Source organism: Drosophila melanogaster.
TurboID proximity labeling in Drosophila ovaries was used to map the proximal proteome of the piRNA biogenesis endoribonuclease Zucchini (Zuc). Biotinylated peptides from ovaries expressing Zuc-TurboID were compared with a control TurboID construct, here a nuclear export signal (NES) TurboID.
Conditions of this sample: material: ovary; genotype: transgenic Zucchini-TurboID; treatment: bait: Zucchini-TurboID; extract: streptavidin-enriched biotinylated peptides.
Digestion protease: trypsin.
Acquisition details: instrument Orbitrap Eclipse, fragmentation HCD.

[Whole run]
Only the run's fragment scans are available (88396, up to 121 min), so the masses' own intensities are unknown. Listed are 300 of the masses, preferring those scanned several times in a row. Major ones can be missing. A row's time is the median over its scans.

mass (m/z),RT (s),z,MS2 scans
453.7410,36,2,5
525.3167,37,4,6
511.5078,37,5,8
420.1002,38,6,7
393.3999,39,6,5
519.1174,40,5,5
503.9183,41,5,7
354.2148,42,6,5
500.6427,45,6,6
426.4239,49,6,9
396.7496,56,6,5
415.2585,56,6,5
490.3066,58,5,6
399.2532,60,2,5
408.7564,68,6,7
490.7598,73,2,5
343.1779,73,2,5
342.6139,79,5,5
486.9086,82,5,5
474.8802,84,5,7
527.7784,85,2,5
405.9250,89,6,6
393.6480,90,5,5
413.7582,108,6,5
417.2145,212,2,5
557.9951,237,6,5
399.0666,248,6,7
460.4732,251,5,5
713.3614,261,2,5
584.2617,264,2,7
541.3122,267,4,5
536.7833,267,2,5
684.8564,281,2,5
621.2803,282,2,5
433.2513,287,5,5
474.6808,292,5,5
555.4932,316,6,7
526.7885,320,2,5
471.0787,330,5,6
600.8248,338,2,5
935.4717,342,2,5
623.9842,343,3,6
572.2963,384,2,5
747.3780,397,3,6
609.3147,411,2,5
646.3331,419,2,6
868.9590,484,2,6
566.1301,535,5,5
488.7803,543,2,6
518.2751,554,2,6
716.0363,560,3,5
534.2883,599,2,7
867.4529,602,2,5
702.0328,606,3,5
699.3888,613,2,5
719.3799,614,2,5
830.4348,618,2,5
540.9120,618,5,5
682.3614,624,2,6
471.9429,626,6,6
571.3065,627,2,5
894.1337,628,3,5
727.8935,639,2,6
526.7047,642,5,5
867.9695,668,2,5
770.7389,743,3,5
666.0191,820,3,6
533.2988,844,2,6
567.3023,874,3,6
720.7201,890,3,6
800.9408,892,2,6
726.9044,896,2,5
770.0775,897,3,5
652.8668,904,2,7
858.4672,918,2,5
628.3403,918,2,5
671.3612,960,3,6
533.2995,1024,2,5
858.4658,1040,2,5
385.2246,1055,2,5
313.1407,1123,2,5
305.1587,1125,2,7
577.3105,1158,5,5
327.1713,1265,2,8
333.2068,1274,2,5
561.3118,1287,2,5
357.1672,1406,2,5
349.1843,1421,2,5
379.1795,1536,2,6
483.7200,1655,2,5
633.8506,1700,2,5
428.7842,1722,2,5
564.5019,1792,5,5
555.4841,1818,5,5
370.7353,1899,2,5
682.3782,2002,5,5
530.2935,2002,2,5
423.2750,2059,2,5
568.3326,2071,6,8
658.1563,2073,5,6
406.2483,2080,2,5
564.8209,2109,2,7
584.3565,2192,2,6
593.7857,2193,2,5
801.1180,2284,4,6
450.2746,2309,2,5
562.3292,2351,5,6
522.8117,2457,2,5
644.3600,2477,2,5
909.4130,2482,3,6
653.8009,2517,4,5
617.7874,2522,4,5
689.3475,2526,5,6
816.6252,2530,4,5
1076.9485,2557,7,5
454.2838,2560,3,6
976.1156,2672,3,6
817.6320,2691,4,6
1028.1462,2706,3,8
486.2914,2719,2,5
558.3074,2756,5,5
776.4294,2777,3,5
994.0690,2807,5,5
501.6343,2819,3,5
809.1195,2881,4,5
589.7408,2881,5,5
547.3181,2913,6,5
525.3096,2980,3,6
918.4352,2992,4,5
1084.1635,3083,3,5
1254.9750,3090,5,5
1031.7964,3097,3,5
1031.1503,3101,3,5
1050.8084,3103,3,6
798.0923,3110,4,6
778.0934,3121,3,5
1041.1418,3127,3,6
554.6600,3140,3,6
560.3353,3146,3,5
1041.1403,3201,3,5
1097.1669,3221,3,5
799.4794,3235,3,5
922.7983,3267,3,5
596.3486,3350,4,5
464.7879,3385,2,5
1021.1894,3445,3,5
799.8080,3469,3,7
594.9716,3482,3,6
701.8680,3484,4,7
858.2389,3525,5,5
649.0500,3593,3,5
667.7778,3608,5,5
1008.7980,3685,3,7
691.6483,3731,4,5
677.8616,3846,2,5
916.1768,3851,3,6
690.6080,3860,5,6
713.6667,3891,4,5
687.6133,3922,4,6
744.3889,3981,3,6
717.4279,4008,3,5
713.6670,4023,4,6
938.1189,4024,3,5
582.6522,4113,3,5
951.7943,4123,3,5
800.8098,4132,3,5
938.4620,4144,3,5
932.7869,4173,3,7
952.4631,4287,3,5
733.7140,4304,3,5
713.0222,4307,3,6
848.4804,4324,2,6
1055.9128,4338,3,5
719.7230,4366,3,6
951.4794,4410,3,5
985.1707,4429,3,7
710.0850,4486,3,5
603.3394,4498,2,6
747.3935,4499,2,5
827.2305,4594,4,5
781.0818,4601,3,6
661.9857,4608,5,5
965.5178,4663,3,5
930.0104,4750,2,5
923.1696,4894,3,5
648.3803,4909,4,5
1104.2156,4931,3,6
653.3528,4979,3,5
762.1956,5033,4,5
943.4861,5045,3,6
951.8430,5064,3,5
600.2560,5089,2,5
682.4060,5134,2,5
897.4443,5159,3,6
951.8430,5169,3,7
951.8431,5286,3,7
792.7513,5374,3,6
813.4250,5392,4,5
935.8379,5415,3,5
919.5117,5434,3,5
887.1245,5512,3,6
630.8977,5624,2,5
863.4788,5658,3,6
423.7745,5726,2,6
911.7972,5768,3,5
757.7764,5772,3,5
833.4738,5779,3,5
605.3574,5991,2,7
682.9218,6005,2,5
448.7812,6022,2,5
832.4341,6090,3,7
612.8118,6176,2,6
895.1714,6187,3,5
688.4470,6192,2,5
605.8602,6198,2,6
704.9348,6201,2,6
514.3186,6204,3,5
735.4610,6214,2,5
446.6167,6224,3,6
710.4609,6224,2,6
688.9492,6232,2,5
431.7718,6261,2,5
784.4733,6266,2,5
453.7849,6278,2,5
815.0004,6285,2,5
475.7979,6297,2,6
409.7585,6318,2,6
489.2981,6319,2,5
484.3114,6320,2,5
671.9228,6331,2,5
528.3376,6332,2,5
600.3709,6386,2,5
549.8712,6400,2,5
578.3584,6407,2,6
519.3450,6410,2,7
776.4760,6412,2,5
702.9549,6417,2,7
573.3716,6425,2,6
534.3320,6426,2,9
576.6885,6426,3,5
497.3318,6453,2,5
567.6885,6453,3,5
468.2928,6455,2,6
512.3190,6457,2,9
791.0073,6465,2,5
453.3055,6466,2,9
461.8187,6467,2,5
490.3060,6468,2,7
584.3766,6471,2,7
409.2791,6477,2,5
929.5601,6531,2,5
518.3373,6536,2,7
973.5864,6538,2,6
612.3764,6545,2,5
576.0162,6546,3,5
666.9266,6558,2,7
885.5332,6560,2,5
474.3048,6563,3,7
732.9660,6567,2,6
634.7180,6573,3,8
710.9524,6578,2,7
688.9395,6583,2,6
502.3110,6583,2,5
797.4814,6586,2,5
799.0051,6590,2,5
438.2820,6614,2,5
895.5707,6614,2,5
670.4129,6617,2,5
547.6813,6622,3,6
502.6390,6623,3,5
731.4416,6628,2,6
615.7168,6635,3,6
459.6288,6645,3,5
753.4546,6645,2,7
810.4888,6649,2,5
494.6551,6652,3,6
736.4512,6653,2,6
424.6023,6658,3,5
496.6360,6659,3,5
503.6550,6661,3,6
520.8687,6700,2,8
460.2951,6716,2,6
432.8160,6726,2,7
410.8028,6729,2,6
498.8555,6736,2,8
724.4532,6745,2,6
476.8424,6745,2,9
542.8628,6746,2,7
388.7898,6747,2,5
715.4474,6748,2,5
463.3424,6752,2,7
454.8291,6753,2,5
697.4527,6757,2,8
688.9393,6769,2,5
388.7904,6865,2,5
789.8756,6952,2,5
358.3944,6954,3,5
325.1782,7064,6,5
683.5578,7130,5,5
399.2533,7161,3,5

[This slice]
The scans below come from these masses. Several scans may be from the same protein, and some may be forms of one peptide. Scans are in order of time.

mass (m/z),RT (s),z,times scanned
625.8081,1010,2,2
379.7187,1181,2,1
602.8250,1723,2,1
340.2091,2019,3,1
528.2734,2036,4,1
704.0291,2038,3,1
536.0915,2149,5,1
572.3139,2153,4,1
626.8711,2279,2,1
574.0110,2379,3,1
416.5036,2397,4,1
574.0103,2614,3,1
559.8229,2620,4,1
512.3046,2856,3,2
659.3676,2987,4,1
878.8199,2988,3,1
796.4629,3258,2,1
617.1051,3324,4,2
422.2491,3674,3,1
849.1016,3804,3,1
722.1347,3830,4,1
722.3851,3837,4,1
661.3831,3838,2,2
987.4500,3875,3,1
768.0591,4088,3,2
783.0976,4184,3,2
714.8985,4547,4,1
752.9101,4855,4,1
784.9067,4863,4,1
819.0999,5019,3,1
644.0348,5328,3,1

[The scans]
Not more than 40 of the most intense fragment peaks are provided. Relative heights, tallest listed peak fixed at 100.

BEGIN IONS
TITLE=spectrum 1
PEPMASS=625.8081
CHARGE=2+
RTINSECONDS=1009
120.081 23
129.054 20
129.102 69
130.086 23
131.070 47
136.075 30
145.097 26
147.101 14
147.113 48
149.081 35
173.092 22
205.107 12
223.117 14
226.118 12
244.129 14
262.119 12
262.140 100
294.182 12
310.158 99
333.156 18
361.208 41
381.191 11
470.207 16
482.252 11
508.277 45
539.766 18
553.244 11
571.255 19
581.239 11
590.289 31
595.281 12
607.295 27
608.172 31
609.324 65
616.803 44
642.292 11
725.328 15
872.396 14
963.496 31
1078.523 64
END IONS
Marked peaks: y1 +K = 147.11 | y2 +D = 262.14 | y3 +V = 361.21 | y4 +F = 508.28 | y5 +T = 609.32 | y6 +K(bio) = 963.50 | y6(2+) = 482.25 | y7 +D = 1078.52 | y7(2+) = 539.77 | y8(2+) +T = 590.29 | b2 +AT = 173.09 | b4 +DK(bio) = 642.29 | y1-18 = 129.10 | y1-17 = 130.09 | y2-18 = 244.13 | b5-18 = 725.33 | b6-18 = 872.40 | a2 = 145.10 | prec-18(2+) = 616.80 | internal-DK(bio) = 470.21 | internal-TDK(bio)-18 = 553.24 | internal-TDK(bio) = 571.26 | immonium F = 120.08
Top candidate: ATDK(bio)TFVDK
Assignment confidence: probable

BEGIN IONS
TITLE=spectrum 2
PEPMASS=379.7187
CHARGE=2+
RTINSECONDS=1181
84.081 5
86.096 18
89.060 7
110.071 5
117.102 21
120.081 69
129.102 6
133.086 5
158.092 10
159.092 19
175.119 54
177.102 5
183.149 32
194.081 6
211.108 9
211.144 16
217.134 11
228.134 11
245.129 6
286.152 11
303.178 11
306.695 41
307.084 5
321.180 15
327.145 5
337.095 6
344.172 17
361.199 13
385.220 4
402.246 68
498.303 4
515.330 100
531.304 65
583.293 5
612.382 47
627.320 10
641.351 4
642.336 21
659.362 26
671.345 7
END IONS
Marked peaks: y1 +R = 175.12 | y2 +W = 361.20 | y4 +GL = 531.30 | y6 +GA = 659.36 | b3 +VGA = 228.13 | y1-17 = 158.09 | y2-17 = 344.17 | y6-17 = 642.34 | a2 = 129.10 | immonium L/I = 86.10 | immonium W = 159.09
Top candidate: VGAGLWR
Assignment confidence: probable

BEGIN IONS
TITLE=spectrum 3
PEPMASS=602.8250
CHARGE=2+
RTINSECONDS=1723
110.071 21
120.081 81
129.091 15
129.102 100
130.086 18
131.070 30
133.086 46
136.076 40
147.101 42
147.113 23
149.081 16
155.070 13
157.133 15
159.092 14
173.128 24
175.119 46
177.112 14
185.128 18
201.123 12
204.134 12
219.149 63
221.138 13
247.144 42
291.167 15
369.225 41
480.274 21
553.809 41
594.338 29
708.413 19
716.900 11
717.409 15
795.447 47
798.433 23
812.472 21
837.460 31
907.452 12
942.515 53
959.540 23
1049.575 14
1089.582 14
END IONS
Marked peaks: none
Top candidate: unassigned

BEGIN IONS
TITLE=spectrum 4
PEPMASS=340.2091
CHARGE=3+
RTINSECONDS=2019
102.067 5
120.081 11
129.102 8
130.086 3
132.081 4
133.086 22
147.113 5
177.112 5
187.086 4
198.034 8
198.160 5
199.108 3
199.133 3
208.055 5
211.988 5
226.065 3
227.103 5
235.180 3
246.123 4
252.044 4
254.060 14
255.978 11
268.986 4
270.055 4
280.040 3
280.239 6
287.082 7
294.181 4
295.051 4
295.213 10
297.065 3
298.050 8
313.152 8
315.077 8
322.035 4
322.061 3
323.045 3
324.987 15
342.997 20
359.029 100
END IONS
Marked peaks: none
Top candidate: not identified

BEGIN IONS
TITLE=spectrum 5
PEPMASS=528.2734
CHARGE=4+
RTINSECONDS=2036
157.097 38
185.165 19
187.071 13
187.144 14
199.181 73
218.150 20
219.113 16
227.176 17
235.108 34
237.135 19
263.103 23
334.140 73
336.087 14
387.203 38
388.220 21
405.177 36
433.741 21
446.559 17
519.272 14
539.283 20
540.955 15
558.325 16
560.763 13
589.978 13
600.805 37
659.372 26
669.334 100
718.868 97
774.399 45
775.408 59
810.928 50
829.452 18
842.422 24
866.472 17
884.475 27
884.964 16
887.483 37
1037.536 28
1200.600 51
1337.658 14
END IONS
Marked peaks: y2 +AK = 218.15 | y5 +YSA = 539.28 | y10 = 1037.54 | y10(2+) = 519.27 | y11 +Y = 1200.60 | y11(2+) = 600.81 | y12 +H = 1337.66 | y12(2+) = 669.33 | y12(3+) = 446.56 | y13(2+) +V = 718.87 | y14(2+) +I = 775.41 | y15(2+) +A = 810.93 | y15(3+) = 540.96 | y16(3+) +F = 589.98 | b2 +GV = 157.10 | internal-AD = 187.07 | internal-FA = 219.11 | internal-YA = 235.11 | internal-VH = 237.14 | internal-DF = 263.10 | internal-ADF = 334.14 | internal-ADFA = 405.18
Top candidate: GVADFAIVHYAGRVDYSAAK
Assignment confidence: secure

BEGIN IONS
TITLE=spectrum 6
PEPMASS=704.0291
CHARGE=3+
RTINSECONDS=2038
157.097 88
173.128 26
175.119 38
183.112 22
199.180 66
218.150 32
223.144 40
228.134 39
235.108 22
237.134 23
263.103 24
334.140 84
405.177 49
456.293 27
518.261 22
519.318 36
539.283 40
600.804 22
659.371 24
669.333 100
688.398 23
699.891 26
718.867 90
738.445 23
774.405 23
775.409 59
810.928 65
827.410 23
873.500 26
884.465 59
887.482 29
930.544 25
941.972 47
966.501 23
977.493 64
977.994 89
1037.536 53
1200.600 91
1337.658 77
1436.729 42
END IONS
Same neutral mass as scan 5, at another charge and at about the same time. Shared peaks include that scan's y10, y11, y11(2+), y12, y12(2+), y13(2+), y14(2+) and y15(2+).
Marked peaks: y2 +AK = 218.15 | y5 +YSA = 539.28 | y9 = 966.50 | y10 +A = 1037.54 | y11 +Y = 1200.60 | y11(2+) = 600.80 | y12 +H = 1337.66 | y12(2+) = 669.33 | y13 +V = 1436.73 | y13(2+) = 718.87 | y14(2+) +I = 775.41 | y15(2+) +A = 810.93 | y16(2+) +F = 884.47 | y17(2+) +D = 941.97 | y18(2+) +A = 977.49 | b2 +GV = 157.10 | b3 +A = 228.13 | internal-YA = 235.11 | internal-VH = 237.13 | internal-DF = 263.10 | internal-ADF = 334.14 | internal-ADFA = 405.18 | y18(2+) 13C = 977.99
Top candidate: GVADFAIVHYAGRVDYSAAK
Assignment confidence: secure

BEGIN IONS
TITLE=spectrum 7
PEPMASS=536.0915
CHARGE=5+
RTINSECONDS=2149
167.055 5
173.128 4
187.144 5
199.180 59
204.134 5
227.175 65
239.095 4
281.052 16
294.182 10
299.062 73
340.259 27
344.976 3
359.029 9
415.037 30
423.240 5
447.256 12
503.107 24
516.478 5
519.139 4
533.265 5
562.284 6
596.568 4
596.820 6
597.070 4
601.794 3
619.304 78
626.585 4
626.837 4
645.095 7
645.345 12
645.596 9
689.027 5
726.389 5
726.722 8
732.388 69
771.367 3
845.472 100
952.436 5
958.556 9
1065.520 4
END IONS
Marked peaks: y2 +FK = 294.18 | y7 = 952.44 | y8 +L = 1065.52 | y8(2+) = 533.27 | y9(2+) +H = 601.79 | y18(3+) = 726.39 | y18(3+) 13C = 726.72
Top candidate: VGQSKIFFRAGVLAHLEEERDFK
Assignment confidence: uncertain

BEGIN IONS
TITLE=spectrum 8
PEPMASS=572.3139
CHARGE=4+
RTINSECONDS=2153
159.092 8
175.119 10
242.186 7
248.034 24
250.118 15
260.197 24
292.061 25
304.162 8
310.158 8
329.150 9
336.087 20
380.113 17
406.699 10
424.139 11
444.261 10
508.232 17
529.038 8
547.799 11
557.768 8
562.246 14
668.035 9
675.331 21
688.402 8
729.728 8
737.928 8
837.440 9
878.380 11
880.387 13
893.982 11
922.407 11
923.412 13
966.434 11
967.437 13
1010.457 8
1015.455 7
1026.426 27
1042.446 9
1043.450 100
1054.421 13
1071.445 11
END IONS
Marked peaks: y1 +R = 175.12 | y2 +E = 304.16 | y4 +EE = 562.25 | y5 +L = 675.33 | y6(2+) +H = 406.70 | y14(2+) = 837.44 | y15(2+) +I = 893.98 | y17(3+) +SK = 668.04 | y19(3+) +GQ = 729.73 | b14(2+) = 737.93
Top candidate: VGQSKIFFRAGVLAHLEEER
Assignment confidence: probable

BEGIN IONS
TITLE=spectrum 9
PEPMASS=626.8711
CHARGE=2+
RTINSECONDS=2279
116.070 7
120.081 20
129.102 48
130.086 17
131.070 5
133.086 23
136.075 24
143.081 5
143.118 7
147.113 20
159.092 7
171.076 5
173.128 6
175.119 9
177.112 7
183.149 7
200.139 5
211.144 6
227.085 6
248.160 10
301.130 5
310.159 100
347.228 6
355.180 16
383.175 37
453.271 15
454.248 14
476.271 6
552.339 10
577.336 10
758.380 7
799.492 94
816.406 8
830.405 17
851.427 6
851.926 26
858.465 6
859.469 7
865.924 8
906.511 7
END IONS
Marked peaks: y1 +K = 147.11 | y2 +T = 248.16 | y3 +V = 347.23 | y4 +E = 476.27 | y7 +PLL = 799.49 | y8(2+) +K(bio) = 577.34 | b2 +VK(bio) = 454.25 | b6 = 906.51 | y1-18 = 129.10 | y1-17 = 130.09 | internal-PLLE = 453.27 | internal-PLLEV = 552.34
Top candidate: VK(bio)PLLEVTK
Assignment confidence: probable

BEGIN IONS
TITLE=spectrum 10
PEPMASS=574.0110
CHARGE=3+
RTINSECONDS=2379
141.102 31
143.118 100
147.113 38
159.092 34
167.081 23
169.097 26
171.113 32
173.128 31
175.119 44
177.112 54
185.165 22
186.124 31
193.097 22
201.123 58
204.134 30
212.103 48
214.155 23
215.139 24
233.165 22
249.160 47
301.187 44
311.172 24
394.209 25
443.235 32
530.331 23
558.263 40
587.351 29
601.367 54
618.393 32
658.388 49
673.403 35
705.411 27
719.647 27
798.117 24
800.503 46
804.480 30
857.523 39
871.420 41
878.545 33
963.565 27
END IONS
Marked peaks: y1 +K = 147.11 | y5 = 530.33 | y6 +A = 601.37 | y6(2+) = 301.19 | b5 = 673.40 | b7 +LA = 857.52
Top candidate: K(cam)VIQFLAYVAASKPK
Assignment confidence: outside chance
Also possible: (cam)-KVIQFLAYVAASKPK (outside chance); KVIQFLAYVAASKPK(cam) (outside chance)

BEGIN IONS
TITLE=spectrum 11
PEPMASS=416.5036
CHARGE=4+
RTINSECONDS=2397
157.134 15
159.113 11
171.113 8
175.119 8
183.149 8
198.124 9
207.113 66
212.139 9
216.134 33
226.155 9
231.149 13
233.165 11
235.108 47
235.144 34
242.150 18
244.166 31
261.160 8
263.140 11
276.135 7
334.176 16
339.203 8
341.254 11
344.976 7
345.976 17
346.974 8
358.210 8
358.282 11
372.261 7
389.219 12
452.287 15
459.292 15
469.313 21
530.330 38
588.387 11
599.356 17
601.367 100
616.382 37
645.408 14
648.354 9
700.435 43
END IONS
Marked peaks: y2 +PK = 244.17 | y3 +K = 372.26 | y4 +S = 459.29 | y5 +A = 530.33 | y6 +A = 601.37 | y7 +V = 700.44 | b3 +KVI = 341.25 | b4 +Q = 469.31 | b5 +F = 616.38 | b4-17 = 452.29 | b4-18(2+) = 226.16 | b5-17 = 599.36 | a5 = 588.39 | internal-VA = 171.11 | internal-SK-18 = 198.12 | internal-AY-28 = 207.11 | internal-SK = 216.13 | internal-FL-28 = 233.17 | internal-AY = 235.11 | internal-YV-28 = 235.14 | internal-IQ = 242.15 | internal-FL = 261.16 | internal-YV = 263.14 | internal-QF = 276.14 | internal-AYV = 334.18 | internal-AASK = 358.21 | internal-IQF = 389.22
Top candidate: KVIQFLAYVAASKPK
Assignment confidence: secure

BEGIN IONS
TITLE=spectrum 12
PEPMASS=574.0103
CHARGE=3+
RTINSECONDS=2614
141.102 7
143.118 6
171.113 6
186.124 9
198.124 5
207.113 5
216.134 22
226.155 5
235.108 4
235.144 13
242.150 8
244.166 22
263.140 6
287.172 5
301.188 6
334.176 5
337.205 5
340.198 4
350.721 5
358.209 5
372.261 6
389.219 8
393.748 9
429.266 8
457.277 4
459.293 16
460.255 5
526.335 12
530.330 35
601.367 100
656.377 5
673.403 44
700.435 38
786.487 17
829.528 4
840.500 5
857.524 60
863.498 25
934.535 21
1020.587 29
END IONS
Compared with scan 11, the neutral mass is about 57.02 Da heavier. The peaks in common include scan 11's y2, y3, y4, y5, y6 and y7. Shifted by that mass: that scan's b4 to 526.34, b5 to 673.40.
Marked peaks: y2 +PK = 244.17 | y3 +K = 372.26 | y4 +S = 459.29 | y5 +A = 530.33 | y6 +A = 601.37 | y6(2+) = 301.19 | y7 +V = 700.44 | y7(2+) = 350.72 | y8 +Y = 863.50 | y9 +A = 934.54 | b1 +(cam)-K = 186.12 | b4 +VIQ = 526.34 | b5 +F = 673.40 | b5(2+) = 337.21 | b6 +L = 786.49 | b6(2+) = 393.75 | b7 +A = 857.52 | b7(2+) = 429.27 | b8 +Y = 1020.59 | y2-18 = 226.16 | b5-17 = 656.38 | b7-17 = 840.50 | a7 = 829.53 | internal-VA-28 = 143.12 | internal-VA = 171.11 | internal-SK-18 = 198.12 | internal-AY-28 = 207.11 | internal-SK = 216.13 | internal-AY = 235.11 | internal-YV-28 = 235.14 | internal-IQ = 242.15 | internal-YV = 263.14 | internal-ASK = 287.17 | internal-AYV = 334.18 | internal-AASK = 358.21 | internal-IQF = 389.22 | internal-QFLA = 460.26
Top candidate: (cam)-KVIQFLAYVAASKPK
Assignment confidence: uncertain
Also possible: K(cam)VIQFLAYVAASKPK (outside chance)

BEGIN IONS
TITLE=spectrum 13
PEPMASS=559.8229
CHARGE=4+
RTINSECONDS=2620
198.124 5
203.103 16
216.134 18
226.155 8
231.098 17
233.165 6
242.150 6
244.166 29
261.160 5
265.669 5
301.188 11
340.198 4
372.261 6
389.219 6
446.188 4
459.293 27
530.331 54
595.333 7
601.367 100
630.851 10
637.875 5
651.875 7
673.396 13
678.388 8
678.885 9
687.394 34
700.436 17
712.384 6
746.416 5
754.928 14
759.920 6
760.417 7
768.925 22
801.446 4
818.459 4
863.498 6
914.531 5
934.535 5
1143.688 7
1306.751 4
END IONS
Relative to scan 11, the neutral mass is about 573.28 Da heavier. The peaks in common include that scan's y2, y3, y4, y5, y6 and y7. Moved by the same mass: scan 11's b3 to 914.53 (b8 here).
Marked peaks: y2 +PK = 244.17 | y3 +K = 372.26 | y4 +S = 459.29 | y5 +A = 530.33 | y5(2+) = 265.67 | y6 +A = 601.37 | y6(2+) = 301.19 | y7 +V = 700.44 | y8 +Y = 863.50 | y9 +A = 934.54 | b2 +TE = 231.10 | b4 +NT = 446.19 | b7 +KKV = 801.45 | b8 +I = 914.53 | b10(2+) +QF = 595.33 | b11(2+) +L = 651.88 | b12(2+) +A = 687.39 | b13(2+) +Y = 768.93 | b14(2+) +V = 818.46 | y2-18 = 226.16 | b12-18(2+) = 678.39 | b12-17(2+) = 678.89 | b13-18(2+) = 759.92 | b13-17(2+) = 760.42 | a2 = 203.10 | internal-SK-18 = 198.12 | internal-SK = 216.13 | internal-FL-28 = 233.17 | internal-IQ = 242.15 | internal-FL = 261.16 | internal-IQF = 389.22
Top candidate: TENTKKVIQFLAYVAASKPK
Assignment confidence: secure

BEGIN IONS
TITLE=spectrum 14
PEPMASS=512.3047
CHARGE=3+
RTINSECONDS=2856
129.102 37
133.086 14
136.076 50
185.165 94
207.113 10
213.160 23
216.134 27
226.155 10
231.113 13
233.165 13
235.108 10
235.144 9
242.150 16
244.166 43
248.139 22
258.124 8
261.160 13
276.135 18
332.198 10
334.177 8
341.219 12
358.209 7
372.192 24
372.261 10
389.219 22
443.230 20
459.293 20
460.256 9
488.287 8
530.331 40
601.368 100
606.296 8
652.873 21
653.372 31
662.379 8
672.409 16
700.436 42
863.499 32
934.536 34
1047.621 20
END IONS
Compared with scan 11, the neutral mass is about 128.09 Da lighter. Shared peaks include scan 11's y2, y3, y4, y5 and y7. Shifted by that mass: scan 11's b3 to 213.16 (b2 here), b4 to 341.22 (b3 here), b5 to 488.29 (b4 here).
Marked peaks: y2 +PK = 244.17 | y3 +K = 372.26 | y4 +S = 459.29 | y5 +A = 530.33 | y7 +VA = 700.44 | y8 +Y = 863.50 | y10 +LA = 1047.62 | b2 +VI = 213.16 | b3 +Q = 341.22 | b4 +F = 488.29 | b5 +L = 601.37 | b6 +A = 672.41 | b8 +YV = 934.54 | y1-18 = 129.10 | y2-18 = 226.16 | y12-18(2+) = 652.87 | a2 = 185.17 | internal-AY-28 = 207.11 | internal-SK = 216.13 | internal-FL-28 = 233.17 | internal-AY = 235.11 | internal-IQ = 242.15 | internal-QF-28 = 248.14 | internal-FL = 261.16 | internal-QF = 276.14 | internal-FLA = 332.20 | internal-AYV = 334.18 | internal-AASK = 358.21 | internal-IQF = 389.22 | internal-QFLA = 460.26 | immonium Y = 136.08 | y12-18(2+) 13C = 653.37
Top candidate: VIQFLAYVAASKPK
Assignment confidence: secure

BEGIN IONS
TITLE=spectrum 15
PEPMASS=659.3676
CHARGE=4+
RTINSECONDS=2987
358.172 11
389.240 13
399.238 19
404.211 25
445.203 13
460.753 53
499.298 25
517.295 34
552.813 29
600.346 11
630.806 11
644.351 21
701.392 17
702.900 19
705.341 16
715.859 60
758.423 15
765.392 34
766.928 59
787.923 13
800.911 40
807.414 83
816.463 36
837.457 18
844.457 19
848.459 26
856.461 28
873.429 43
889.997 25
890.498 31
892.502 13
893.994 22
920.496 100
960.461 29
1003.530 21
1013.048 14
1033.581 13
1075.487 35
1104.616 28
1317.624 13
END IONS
Marked peaks: y4 = 499.30 | y5 +T = 600.35 | y6 +T = 701.39 | y7 +F = 848.46 | y12(2+) = 702.90 | y13(2+) +Q = 766.93 | y14(2+) +V = 816.46 | y15(2+) +F = 890.00 | b9 = 856.46 | b10 +F = 1003.53 | b15(2+) = 787.92 | b16(2+) +V = 837.46 | b17(2+) +I = 893.99 | y13-17(2+) = 758.42 | y15(2+) 13C = 890.50
Top candidate: GGRQLVSSAFVQTSRVIFTTPNLR
Assignment confidence: probable

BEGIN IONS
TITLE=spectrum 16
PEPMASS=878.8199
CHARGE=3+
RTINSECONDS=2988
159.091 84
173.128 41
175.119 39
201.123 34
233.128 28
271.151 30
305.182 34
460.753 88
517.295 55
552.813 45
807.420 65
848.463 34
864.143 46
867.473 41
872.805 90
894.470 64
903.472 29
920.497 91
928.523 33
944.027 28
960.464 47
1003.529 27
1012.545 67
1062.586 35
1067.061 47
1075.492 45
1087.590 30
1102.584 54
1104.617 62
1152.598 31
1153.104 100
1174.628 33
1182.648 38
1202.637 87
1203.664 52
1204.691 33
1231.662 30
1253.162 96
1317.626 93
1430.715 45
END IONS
Marked peaks: y1 +R = 175.12 | y7 = 848.46 | y18(2+) = 1012.55 | y21(2+) +QLV = 1182.65 | b3 +GGR = 271.15 | b10 = 1003.53 | b11 +V = 1102.58 | prec-18(3+) = 872.81
Top candidate: GGRQLVSSAFVQTSRVIFTTPNLR
Assignment confidence: probable

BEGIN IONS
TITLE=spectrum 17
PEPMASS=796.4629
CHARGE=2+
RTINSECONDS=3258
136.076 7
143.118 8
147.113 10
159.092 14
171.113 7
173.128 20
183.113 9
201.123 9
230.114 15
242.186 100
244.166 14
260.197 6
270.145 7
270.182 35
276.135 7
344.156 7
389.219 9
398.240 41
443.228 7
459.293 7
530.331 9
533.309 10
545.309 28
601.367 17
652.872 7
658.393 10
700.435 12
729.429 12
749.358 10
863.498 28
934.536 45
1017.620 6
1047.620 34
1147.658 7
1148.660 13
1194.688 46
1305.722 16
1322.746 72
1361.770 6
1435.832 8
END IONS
Against scan 14, this peptide measures about 57.02 Da heavier. The peaks in common include scan 14's y2, y4, y5, y7, y8 and y10. Moved by the same mass: that scan's b2 to 270.18, b3 to 398.24, b4 to 545.31, b5 to 658.39, b6 to 729.43.
Marked peaks: y1 +K = 147.11 | y2 +P = 244.17 | y4 +SK = 459.29 | y5 +A = 530.33 | y6 +A = 601.37 | y7 +V = 700.44 | y8 +Y = 863.50 | y9 +A = 934.54 | y10 +L = 1047.62 | y11 +F = 1194.69 | y12 +Q = 1322.75 | y13 +I = 1435.83 | b2 +(cam)-VI = 270.18 | b3 +Q = 398.24 | b4 +F = 545.31 | b5 +L = 658.39 | b6 +A = 729.43 | y12-17 = 1305.72 | y12-18(2+) = 652.87 | a2 = 242.19 | internal-VA-28 = 143.12 | internal-VA = 171.11 | internal-AAS = 230.11 | internal-QF = 276.14 | internal-IQF = 389.22 | immonium Y = 136.08
Top candidate: (cam)-VIQFLAYVAASKPK
Assignment confidence: favoured

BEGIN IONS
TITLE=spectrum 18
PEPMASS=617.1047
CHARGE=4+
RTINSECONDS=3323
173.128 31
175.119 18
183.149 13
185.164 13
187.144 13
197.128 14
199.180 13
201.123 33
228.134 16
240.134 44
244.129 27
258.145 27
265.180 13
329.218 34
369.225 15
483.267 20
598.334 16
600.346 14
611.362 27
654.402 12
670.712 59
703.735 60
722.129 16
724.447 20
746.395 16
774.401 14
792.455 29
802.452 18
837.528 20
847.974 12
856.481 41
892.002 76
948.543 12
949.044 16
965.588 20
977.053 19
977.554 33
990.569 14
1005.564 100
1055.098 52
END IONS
Marked peaks: y1 +R = 175.12 | y3 +PP = 369.23 | y4 +N = 483.27 | y5 +K = 611.36 | y6 +I = 724.45 | y7 +L = 837.53 | y8 +Q = 965.59 | y11(2+) +RSV = 654.40 | y13(2+) +FE = 792.46 | y14(2+) +Q = 856.48 | y15(2+) +A = 892.00 | y16(2+) +L = 948.54 | y17(2+) +G = 977.05 | y18(2+) +G = 1005.56 | y18(3+) = 670.71 | y19(2+) +V = 1055.10 | y19(3+) = 703.74 | b2 +LS = 201.12 | b3 +G = 258.15 | y14-17(2+) = 847.97 | b3-18 = 240.13 | a2 = 173.13 | internal-VQ = 228.13 | internal-SGV = 244.13 | y16(2+) 13C = 949.04 | y17(2+) 13C = 977.55
Top candidate: LSGVVGGLAQFERSVQLIKNPPR
Assignment confidence: secure

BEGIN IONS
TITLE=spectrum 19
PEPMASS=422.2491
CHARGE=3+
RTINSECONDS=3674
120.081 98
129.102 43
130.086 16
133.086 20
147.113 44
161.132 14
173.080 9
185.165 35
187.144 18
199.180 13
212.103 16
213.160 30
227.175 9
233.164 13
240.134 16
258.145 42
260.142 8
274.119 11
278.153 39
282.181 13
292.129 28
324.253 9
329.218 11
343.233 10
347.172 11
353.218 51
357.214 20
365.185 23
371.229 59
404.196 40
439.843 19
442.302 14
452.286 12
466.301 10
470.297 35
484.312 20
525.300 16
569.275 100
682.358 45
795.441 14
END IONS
Marked peaks: y1 +K = 147.11 | y2 +M = 278.15 | y3 +S = 365.19 | y5 +FG = 569.28 | y6 +L = 682.36 | y7 +L = 795.44 | b2 +IV = 213.16 | b4 +SA = 371.23 | b5 +V = 470.30 | y1-18 = 129.10 | y1-17 = 130.09 | y2-18 = 260.14 | y3-18 = 347.17 | y4-18 = 404.20 | b3-18 = 282.18 | b4-18 = 353.22 | b5-18 = 452.29 | a2 = 185.17 | a4 = 343.23 | a5 = 442.30 | internal-LL-28 = 199.18 | internal-LL = 227.18 | internal-VSA-18 = 240.13 | internal-VSA = 258.15 | internal-FGS-18 = 274.12 | internal-FGS = 292.13 | internal-VSAV = 357.21 | immonium F = 120.08
Top candidate: IVSAVLLFGSMK
Assignment confidence: secure

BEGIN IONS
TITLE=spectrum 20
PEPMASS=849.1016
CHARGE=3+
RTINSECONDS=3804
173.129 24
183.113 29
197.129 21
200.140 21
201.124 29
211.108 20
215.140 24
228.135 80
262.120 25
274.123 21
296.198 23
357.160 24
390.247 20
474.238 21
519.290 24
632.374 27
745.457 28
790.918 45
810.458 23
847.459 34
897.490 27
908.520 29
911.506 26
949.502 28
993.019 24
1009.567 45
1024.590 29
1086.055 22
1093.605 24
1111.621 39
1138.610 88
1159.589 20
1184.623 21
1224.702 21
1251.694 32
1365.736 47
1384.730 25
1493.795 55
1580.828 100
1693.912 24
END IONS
Marked peaks: y3 +KSR = 390.25 | y4 +E = 519.29 | y5 +L = 632.37 | y6 +L = 745.46 | y7 +Y = 908.52 | y8 +T = 1009.57 | y9 +E = 1138.61 | y10 +I = 1251.69 | y11 +N = 1365.74 | y13 +GA = 1493.80 | y14 +S = 1580.83 | y14(2+) = 790.92 | y15 +I = 1693.91 | y15(2+) = 847.46 | y17(2+) +GF = 949.50 | y18(2+) +S = 993.02 | y20(2+) +DA = 1086.06 | y21(2+) +F = 1159.59 | b2 +IN = 228.14 | b2-17 = 211.11 | a2 = 200.14 | internal-IS-28 = 173.13 | internal-IS-18 = 183.11 | internal-IS = 201.12 | internal-NF = 262.12
Top candidate: INFDASGFISGANIETYLLEKSR
Assignment confidence: secure

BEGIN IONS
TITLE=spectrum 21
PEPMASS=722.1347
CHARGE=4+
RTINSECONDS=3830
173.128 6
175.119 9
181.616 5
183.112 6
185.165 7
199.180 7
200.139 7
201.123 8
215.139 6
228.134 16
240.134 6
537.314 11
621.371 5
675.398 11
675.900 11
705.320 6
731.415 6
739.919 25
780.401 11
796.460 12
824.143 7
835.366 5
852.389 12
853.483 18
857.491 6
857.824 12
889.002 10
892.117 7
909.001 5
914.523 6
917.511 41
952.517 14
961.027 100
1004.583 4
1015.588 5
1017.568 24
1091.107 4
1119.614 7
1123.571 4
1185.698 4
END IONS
Against scan 20, this peptide measures about 340.23 Da heavier. Shared peaks include that scan's b2. Shifted by that mass, divided by the ion's charge: scan 20's y14(2+) to 961.03 (y17(2+) here), y15(2+) to 1017.57 (y18(2+) here), y17(2+) to 1119.61 (y20(2+) here).
Marked peaks: y1 +R = 175.12 | y11(2+) = 675.40 | y12(2+) +E = 739.92 | y13(2+) +I = 796.46 | y14(2+) +N = 853.48 | y15(2+) +A = 889.00 | y16(2+) +G = 917.51 | y17(2+) +S = 961.03 | y18(2+) +I = 1017.57 | y19(2+) +F = 1091.11 | y20(2+) +G = 1119.61 | b2 +IN = 228.13 | b7 = 705.32 | b8 +F = 852.39 | y16-17(2+) = 909.00 | y17-17(2+) = 952.52 | b8-17 = 835.37 | a2 = 200.14 | internal-IS-28 = 173.13 | internal-IS-18 = 183.11 | internal-IS = 201.12 | y11(2+) 13C = 675.90
Top candidate: INFDASGFISGANIETYLLEKSRAIR
Assignment confidence: probable

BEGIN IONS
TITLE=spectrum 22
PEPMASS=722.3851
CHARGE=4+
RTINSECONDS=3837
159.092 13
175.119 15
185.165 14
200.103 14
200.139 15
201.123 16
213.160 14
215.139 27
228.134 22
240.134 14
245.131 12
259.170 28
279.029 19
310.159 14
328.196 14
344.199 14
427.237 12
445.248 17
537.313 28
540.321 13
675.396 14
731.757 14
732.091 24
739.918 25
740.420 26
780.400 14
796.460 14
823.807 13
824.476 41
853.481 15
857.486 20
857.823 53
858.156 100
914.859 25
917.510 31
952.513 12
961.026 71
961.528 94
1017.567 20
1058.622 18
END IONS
Marked peaks: y1 +R = 175.12 | y11(2+) = 675.40 | y12(2+) +E = 739.92 | y13(2+) +I = 796.46 | y14(2+) +N = 853.48 | y16(2+) +GA = 917.51 | y17(2+) +S = 961.03 | y18(2+) +I = 1017.57 | b2 +IN = 228.13 | y17-17(2+) = 952.51 | a2 = 200.14 | y12(2+) 13C = 740.42 | y17(2+) 13C = 961.53
Top candidate: INFDASGFISGANIETYLLEKSRAIR picked at isotope +1
Assignment confidence: probable

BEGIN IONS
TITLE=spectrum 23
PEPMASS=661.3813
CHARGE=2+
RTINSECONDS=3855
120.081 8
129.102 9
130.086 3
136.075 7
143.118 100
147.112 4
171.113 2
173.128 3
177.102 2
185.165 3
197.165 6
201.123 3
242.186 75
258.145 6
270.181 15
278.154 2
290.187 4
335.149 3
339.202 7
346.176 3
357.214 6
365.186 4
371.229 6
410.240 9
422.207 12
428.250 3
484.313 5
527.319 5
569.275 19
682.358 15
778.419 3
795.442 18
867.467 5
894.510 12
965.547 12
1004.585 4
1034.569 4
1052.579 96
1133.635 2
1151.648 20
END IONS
Compared with scan 19, this peptide measures about 57.02 Da heavier. The peaks in common include scan 19's y1, y2, y3, y5, y6 and y7. Moved by the same mass: scan 19's b2 to 270.18, b4 to 428.25, b5 to 527.32.
Marked peaks: y1 +K = 147.11 | y2 +M = 278.15 | y3 +S = 365.19 | y4 +G = 422.21 | y5 +F = 569.28 | y6 +L = 682.36 | y7 +L = 795.44 | y8 +V = 894.51 | y9 +A = 965.55 | y10 +S = 1052.58 | y11 +V = 1151.65 | b1 +(cam)-I = 171.11 | b2 +V = 270.18 | b3 +S = 357.21 | b4 +A = 428.25 | b5 +V = 527.32 | y1-18 = 129.10 | y1-17 = 130.09 | y7-17 = 778.42 | y10-18 = 1034.57 | y11-18 = 1133.64 | b3-18 = 339.20 | b4-18 = 410.24 | a1 = 143.12 | a2 = 242.19 | internal-VSA = 258.15 | internal-SAVL = 371.23 | immonium F = 120.08
Top candidate: (cam)-IVSAVLLFGSMK
Assignment confidence: favoured

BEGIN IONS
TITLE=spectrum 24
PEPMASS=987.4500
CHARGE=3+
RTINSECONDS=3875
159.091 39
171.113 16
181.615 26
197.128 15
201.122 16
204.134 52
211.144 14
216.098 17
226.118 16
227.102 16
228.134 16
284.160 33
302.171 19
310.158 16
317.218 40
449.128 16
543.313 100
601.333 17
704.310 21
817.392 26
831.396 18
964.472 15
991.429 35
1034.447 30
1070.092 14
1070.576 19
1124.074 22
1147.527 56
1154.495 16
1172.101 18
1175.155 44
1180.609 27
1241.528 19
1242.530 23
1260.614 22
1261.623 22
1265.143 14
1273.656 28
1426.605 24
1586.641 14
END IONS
Marked peaks: y2 +GK = 204.13 | y3 +L = 317.22 | y5 +PE = 543.31 | y7 +C(cam)Q = 831.40 | y8 +C(cam) = 991.43 | y9 +Y = 1154.50 | y10 +S = 1241.53 | y12 +GQ = 1426.61 | y13 +C(cam) = 1586.64 | b6 = 704.31 | b7 +I = 817.39 | b9 +C(cam)G = 1034.45 | b10 +L = 1147.53 | b11 +I = 1260.61 | a2 = 171.11 | internal-QS = 216.10 | internal-QP = 226.12 | internal-PE = 227.10 | internal-C(cam)C(cam)Q = 449.13 | y10 13C = 1242.53 | b11 13C = 1261.62
Top candidate: TPTMC(cam)LIC(cam)GLILC(cam)GQSYC(cam)C(cam)QPELGK picked at isotope +1
Assignment confidence: secure

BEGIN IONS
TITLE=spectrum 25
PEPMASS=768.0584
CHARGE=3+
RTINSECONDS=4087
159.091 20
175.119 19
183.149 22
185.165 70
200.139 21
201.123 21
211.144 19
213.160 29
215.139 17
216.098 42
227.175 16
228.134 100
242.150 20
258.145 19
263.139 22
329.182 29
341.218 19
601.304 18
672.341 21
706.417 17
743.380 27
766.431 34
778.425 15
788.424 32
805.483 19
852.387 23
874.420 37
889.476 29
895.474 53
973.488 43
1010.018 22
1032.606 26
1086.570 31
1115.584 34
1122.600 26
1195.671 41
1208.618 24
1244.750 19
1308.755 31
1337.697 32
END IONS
Relative to scan 20, the neutral mass is about 243.13 Da lighter. Shared peaks include that scan's b2. Moved by the same mass: that scan's y8 to 766.43 (y6 here), y9 to 895.47 (y7 here), y11 to 1122.60 (y9 here), y14 to 1337.70 (y12 here).
Marked peaks: y6 = 766.43 | y7 +E = 895.47 | y9 +NI = 1122.60 | y12 +SGA = 1337.70 | b2 +IN = 228.13 | b8 = 852.39 | y2-18 = 258.15 | a2 = 200.14 | internal-ASG = 216.10 | internal-ISGA = 329.18
Top candidate: INFDASGFISGANIETYLLEK
Assignment confidence: probable

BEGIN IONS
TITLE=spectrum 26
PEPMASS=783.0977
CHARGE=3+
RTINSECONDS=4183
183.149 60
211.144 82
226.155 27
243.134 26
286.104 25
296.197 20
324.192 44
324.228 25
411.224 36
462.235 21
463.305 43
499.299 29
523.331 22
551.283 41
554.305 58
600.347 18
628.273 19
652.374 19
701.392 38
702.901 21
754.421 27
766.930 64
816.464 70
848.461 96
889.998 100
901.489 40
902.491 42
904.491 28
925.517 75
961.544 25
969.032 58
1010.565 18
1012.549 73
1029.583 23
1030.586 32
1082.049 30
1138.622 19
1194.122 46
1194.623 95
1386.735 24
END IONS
Compared with scan 15, this peptide measures about 287.17 Da lighter. Recurring here: scan 15's y4, y5, y6, y7, y12(2+), y13(2+), y14(2+) and y15(2+).
Marked peaks: y4 = 499.30 | y5 +T = 600.35 | y6 +T = 701.39 | y7 +F = 848.46 | y8 +I = 961.54 | y11(2+) +SRV = 652.37 | y12(2+) +T = 702.90 | y13(2+) +Q = 766.93 | y14(2+) +V = 816.46 | y15(2+) +F = 890.00 | y16(2+) +A = 925.52 | y17(2+) +S = 969.03 | y18(2+) +S = 1012.55 | b3 +(pyro)-QLV = 324.19 | b4 +S = 411.22 | b13 = 1386.74 | b6-18 = 551.28 | a3 = 296.20
Top candidate: (pyro)-QLVSSAFVQTSRVIFTTPNLR
Assignment confidence: secure

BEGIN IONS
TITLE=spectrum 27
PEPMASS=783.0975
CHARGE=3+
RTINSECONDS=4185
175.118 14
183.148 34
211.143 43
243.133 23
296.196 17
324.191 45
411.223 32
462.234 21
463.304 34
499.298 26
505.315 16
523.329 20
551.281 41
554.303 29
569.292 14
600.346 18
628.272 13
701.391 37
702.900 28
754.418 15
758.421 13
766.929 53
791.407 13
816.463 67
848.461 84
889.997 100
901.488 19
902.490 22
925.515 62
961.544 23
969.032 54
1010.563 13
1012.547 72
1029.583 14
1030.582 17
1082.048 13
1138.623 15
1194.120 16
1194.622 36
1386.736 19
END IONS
Same precursor as scan 26 and at about the same time. Shared peaks include scan 26's y8, y12(2+), y13(2+), y14(2+), y15(2+), y16(2+), y17(2+) and y18(2+).
Marked peaks: y1 +R = 175.12 | y4 +PNL = 499.30 | y5 +T = 600.35 | y6 +T = 701.39 | y7 +F = 848.46 | y8 +I = 961.54 | y12(2+) = 702.90 | y13(2+) +Q = 766.93 | y14(2+) +V = 816.46 | y15(2+) +F = 890.00 | y16(2+) +A = 925.52 | y17(2+) +S = 969.03 | y18(2+) +S = 1012.55 | b3 +(pyro)-QLV = 324.19 | b4 +S = 411.22 | b6 +SA = 569.29 | b13 = 1386.74 | y13-17(2+) = 758.42 | b6-18 = 551.28 | a3 = 296.20
Top candidate: (pyro)-QLVSSAFVQTSRVIFTTPNLR
Assignment confidence: secure

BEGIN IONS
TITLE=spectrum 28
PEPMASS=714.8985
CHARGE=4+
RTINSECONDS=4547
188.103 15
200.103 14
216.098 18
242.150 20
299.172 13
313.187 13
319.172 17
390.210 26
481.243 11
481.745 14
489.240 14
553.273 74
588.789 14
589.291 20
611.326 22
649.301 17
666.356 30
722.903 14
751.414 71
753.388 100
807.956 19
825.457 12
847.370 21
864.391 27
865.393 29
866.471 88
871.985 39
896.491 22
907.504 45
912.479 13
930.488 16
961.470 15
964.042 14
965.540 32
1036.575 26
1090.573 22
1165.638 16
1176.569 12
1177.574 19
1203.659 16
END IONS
Marked peaks: y5 = 611.33 | y7 +LT = 825.46 | y8 +A = 896.49 | y10 +GH = 1090.57 | y11 +L = 1203.66 | y14(2+) +GAI = 722.90 | y15(2+) +G = 751.41 | y16(2+) +L = 807.96 | y18(2+) +GA = 871.99 | y19(2+) +A = 907.50 | y20(2+) +I = 964.04 | b11 = 930.49 | b11-18 = 912.48 | internal-AGA = 200.10 | internal-GTG = 216.10 | internal-IAG = 242.15 | internal-GALG = 299.17 | internal-IAGA = 313.19
Top candidate: SSSGLGLGTGLIAGALGGAILGHALTPTHTR
Assignment confidence: probable

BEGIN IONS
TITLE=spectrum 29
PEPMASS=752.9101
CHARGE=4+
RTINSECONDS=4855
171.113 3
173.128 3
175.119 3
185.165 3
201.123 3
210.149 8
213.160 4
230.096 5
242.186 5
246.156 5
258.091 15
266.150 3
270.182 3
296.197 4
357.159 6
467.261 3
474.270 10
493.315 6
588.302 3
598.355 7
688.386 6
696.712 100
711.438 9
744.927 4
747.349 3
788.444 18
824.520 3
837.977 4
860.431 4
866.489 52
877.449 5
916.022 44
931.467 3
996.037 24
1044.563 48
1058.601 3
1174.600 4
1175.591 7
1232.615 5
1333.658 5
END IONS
Marked peaks: y1 +R = 175.12 | y8 = 877.45 | y14(2+) = 744.93 | y8-17 = 860.43
Top candidate: DHELTTLPSVSNILRLSGVVGGLAQFER
Assignment confidence: uncertain

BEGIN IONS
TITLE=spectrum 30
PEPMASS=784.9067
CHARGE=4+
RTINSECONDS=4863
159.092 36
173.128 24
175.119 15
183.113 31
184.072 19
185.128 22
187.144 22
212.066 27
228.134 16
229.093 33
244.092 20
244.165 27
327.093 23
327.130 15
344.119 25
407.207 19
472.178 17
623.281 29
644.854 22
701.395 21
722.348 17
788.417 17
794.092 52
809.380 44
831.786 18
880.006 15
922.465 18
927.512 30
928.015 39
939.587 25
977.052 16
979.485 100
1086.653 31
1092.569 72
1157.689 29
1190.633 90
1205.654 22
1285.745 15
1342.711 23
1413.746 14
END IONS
Marked peaks: y1 +R = 175.12 | y3 +MT = 407.21 | y5 +TD = 623.28 | y6 +V = 722.35 | y7 +S = 809.38 | y8 +L = 922.47 | y9 +G = 979.49 | y10 +L = 1092.57 | y11 +L = 1205.65 | y12 +H = 1342.71 | y13 +A = 1413.75 | y17(2+) = 927.51 | y18(2+) +V = 977.05 | y22(2+) = 1190.63 | y22(3+) = 794.09 | y23(3+) +L = 831.79 | b2 +NN = 229.09 | b3 +D = 344.12 | b4 +Q = 472.18 | b2-17 = 212.07 | b3-17 = 327.09 | internal-DQ = 244.09 | internal-PDN = 327.13 | y17(2+) 13C = 928.02
Top candidate: NNDQATLPDNTVAQKIAHLLGLSVTDMTR
Assignment confidence: secure
Likely interfering peptide: LAVQAFADALLVIPK (2+, m/z 784.97): b2 = 185.13 | y2 = 244.17 | b7 = 701.40 | y9 = 939.59 | y10 = 1086.65 | y11 = 1157.69 | y12 = 1285.75

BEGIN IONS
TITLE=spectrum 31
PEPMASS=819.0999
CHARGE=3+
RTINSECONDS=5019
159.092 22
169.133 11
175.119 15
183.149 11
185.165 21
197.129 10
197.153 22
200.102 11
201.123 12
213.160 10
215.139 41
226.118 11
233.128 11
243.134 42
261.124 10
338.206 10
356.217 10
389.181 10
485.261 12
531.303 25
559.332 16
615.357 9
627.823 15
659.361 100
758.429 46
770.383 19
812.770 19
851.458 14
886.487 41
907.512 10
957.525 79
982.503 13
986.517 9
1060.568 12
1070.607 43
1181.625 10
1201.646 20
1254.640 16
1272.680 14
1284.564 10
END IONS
Compared with scan 2, the neutral mass is about 1696.86 Da heavier. The peaks in common include scan 2's y1, y4 and y6.
Marked peaks: y1 +R = 175.12 | y4 +GLW = 531.30 | y6 +GA = 659.36 | y7 +V = 758.43 | y8 +Q = 886.49 | y9 +A = 957.53 | y10 +I = 1070.61 | y11 +M = 1201.65 | y12 +A = 1272.68 | b2 +EI = 243.13 | b3 +I = 356.22 | b4 +E = 485.26 | b11 = 1254.64 | b3-18 = 338.21 | a2 = 215.14 | internal-PV-28 = 169.13 | internal-VL-28 = 185.17 | internal-PV = 197.13 | internal-QA = 200.10 | internal-VL = 213.16 | immonium W = 159.09
Top candidate: EIIEPVLC(cam)TQAMIAQVGAGLWR
Assignment confidence: secure

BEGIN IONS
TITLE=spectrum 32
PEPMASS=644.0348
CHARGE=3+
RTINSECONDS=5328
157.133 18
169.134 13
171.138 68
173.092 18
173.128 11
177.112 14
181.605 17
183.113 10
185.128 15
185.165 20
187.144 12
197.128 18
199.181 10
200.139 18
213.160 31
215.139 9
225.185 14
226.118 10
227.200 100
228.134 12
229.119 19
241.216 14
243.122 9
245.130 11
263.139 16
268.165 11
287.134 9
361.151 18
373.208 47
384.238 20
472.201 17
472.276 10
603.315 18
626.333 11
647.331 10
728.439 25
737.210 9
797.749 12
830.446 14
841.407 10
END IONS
Marked peaks: y3 +PEK = 373.21 | y4 +V = 472.28 | y5 +M = 603.32 | y7 +NL = 830.45 | b2 +VL = 213.16 | a2 = 185.17
Top candidate: VLVPFQFGVLNLMVPEK
Assignment confidence: probable

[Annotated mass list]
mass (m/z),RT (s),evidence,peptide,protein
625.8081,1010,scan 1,ATDK(bio)TFVDK,zip
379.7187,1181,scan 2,VGAGLWR,Ubr1
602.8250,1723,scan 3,unknown,-
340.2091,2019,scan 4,unknown,-
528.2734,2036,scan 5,GVADFAIVHYAGRVDYSAAK,zip
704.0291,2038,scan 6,GVADFAIVHYAGRVDYSAAK,zip
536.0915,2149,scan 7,VGQSKIFFRAGVLAHLEEERDFK (uncertain),"zip, if the peptide is right"
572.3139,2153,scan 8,VGQSKIFFRAGVLAHLEEER,zip
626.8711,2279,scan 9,VK(bio)PLLEVTK,zip
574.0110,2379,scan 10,K(cam)VIQFLAYVAASKPK (only a guess),"zip, if the peptide is right"
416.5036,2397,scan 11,KVIQFLAYVAASKPK,zip
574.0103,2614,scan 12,(cam)-KVIQFLAYVAASKPK (site uncertain),zip
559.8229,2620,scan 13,TENTKKVIQFLAYVAASKPK,zip
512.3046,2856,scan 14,VIQFLAYVAASKPK,zip
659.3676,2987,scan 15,GGRQLVSSAFVQTSRVIFTTPNLR,Ubr1
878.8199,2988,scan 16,GGRQLVSSAFVQTSRVIFTTPNLR,Ubr1
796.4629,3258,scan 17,(cam)-VIQFLAYVAASKPK (uncertain),"zip, if the peptide is right"
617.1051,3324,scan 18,LSGVVGGLAQFERSVQLIKNPPR,Ubr1
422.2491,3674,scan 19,IVSAVLLFGSMK,zip
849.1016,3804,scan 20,INFDASGFISGANIETYLLEKSR,zip
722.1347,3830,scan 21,INFDASGFISGANIETYLLEKSRAIR,zip
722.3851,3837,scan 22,INFDASGFISGANIETYLLEKSRAIR picked at isotope +1,zip
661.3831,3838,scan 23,(cam)-IVSAVLLFGSMK (uncertain),"zip, if the peptide is right"
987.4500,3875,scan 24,TPTMC(cam)LIC(cam)GLILC(cam)GQSYC(cam)C(cam)QPELGK picked at isotope +1,Ubr1
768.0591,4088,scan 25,INFDASGFISGANIETYLLEK,zip
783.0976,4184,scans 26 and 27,(pyro)-QLVSSAFVQTSRVIFTTPNLR,Ubr1
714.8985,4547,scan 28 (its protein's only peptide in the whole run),SSSGLGLGTGLIAGALGGAILGHALTPTHTR,BcDNA.GH07269 (Q9VKG4) (rests on one peptide)
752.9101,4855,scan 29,DHELTTLPSVSNILRLSGVVGGLAQFER (uncertain),"Ubr1, if the peptide is right"
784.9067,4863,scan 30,NNDQATLPDNTVAQKIAHLLGLSVTDMTR,zip
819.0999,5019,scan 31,EIIEPVLC(cam)TQAMIAQVGAGLWR,Ubr1
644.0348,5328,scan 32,VLVPFQFGVLNLMVPEK,Ubr1

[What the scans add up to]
- Scans 1, 5, 6, 8, 9, 11, 12, 13, 14, 19, 20, 21, 22, 25 and 30: 12 peptides of Myosin heavy chain, non-muscle (zip, Q99323). These scans cover residues 232-251, 340-365, 441-452, 458-486, 633-641, 659-678, 847-866 and 925-933 of its 2057 residues. Scans 7, 10, 17 and 23 may belong here too.
- Scans 2, 15, 16, 18, 24, 26, 27, 31 and 32: 7 peptides of E3 ubiquitin-protein ligase UBR1 (Ubr1, Q9VX91). These scans cover residues 665-686, 1140-1163, 1282-1304, 1435-1451 and 1699-1723 of its 1824 residues. Scan 29 may belong here too.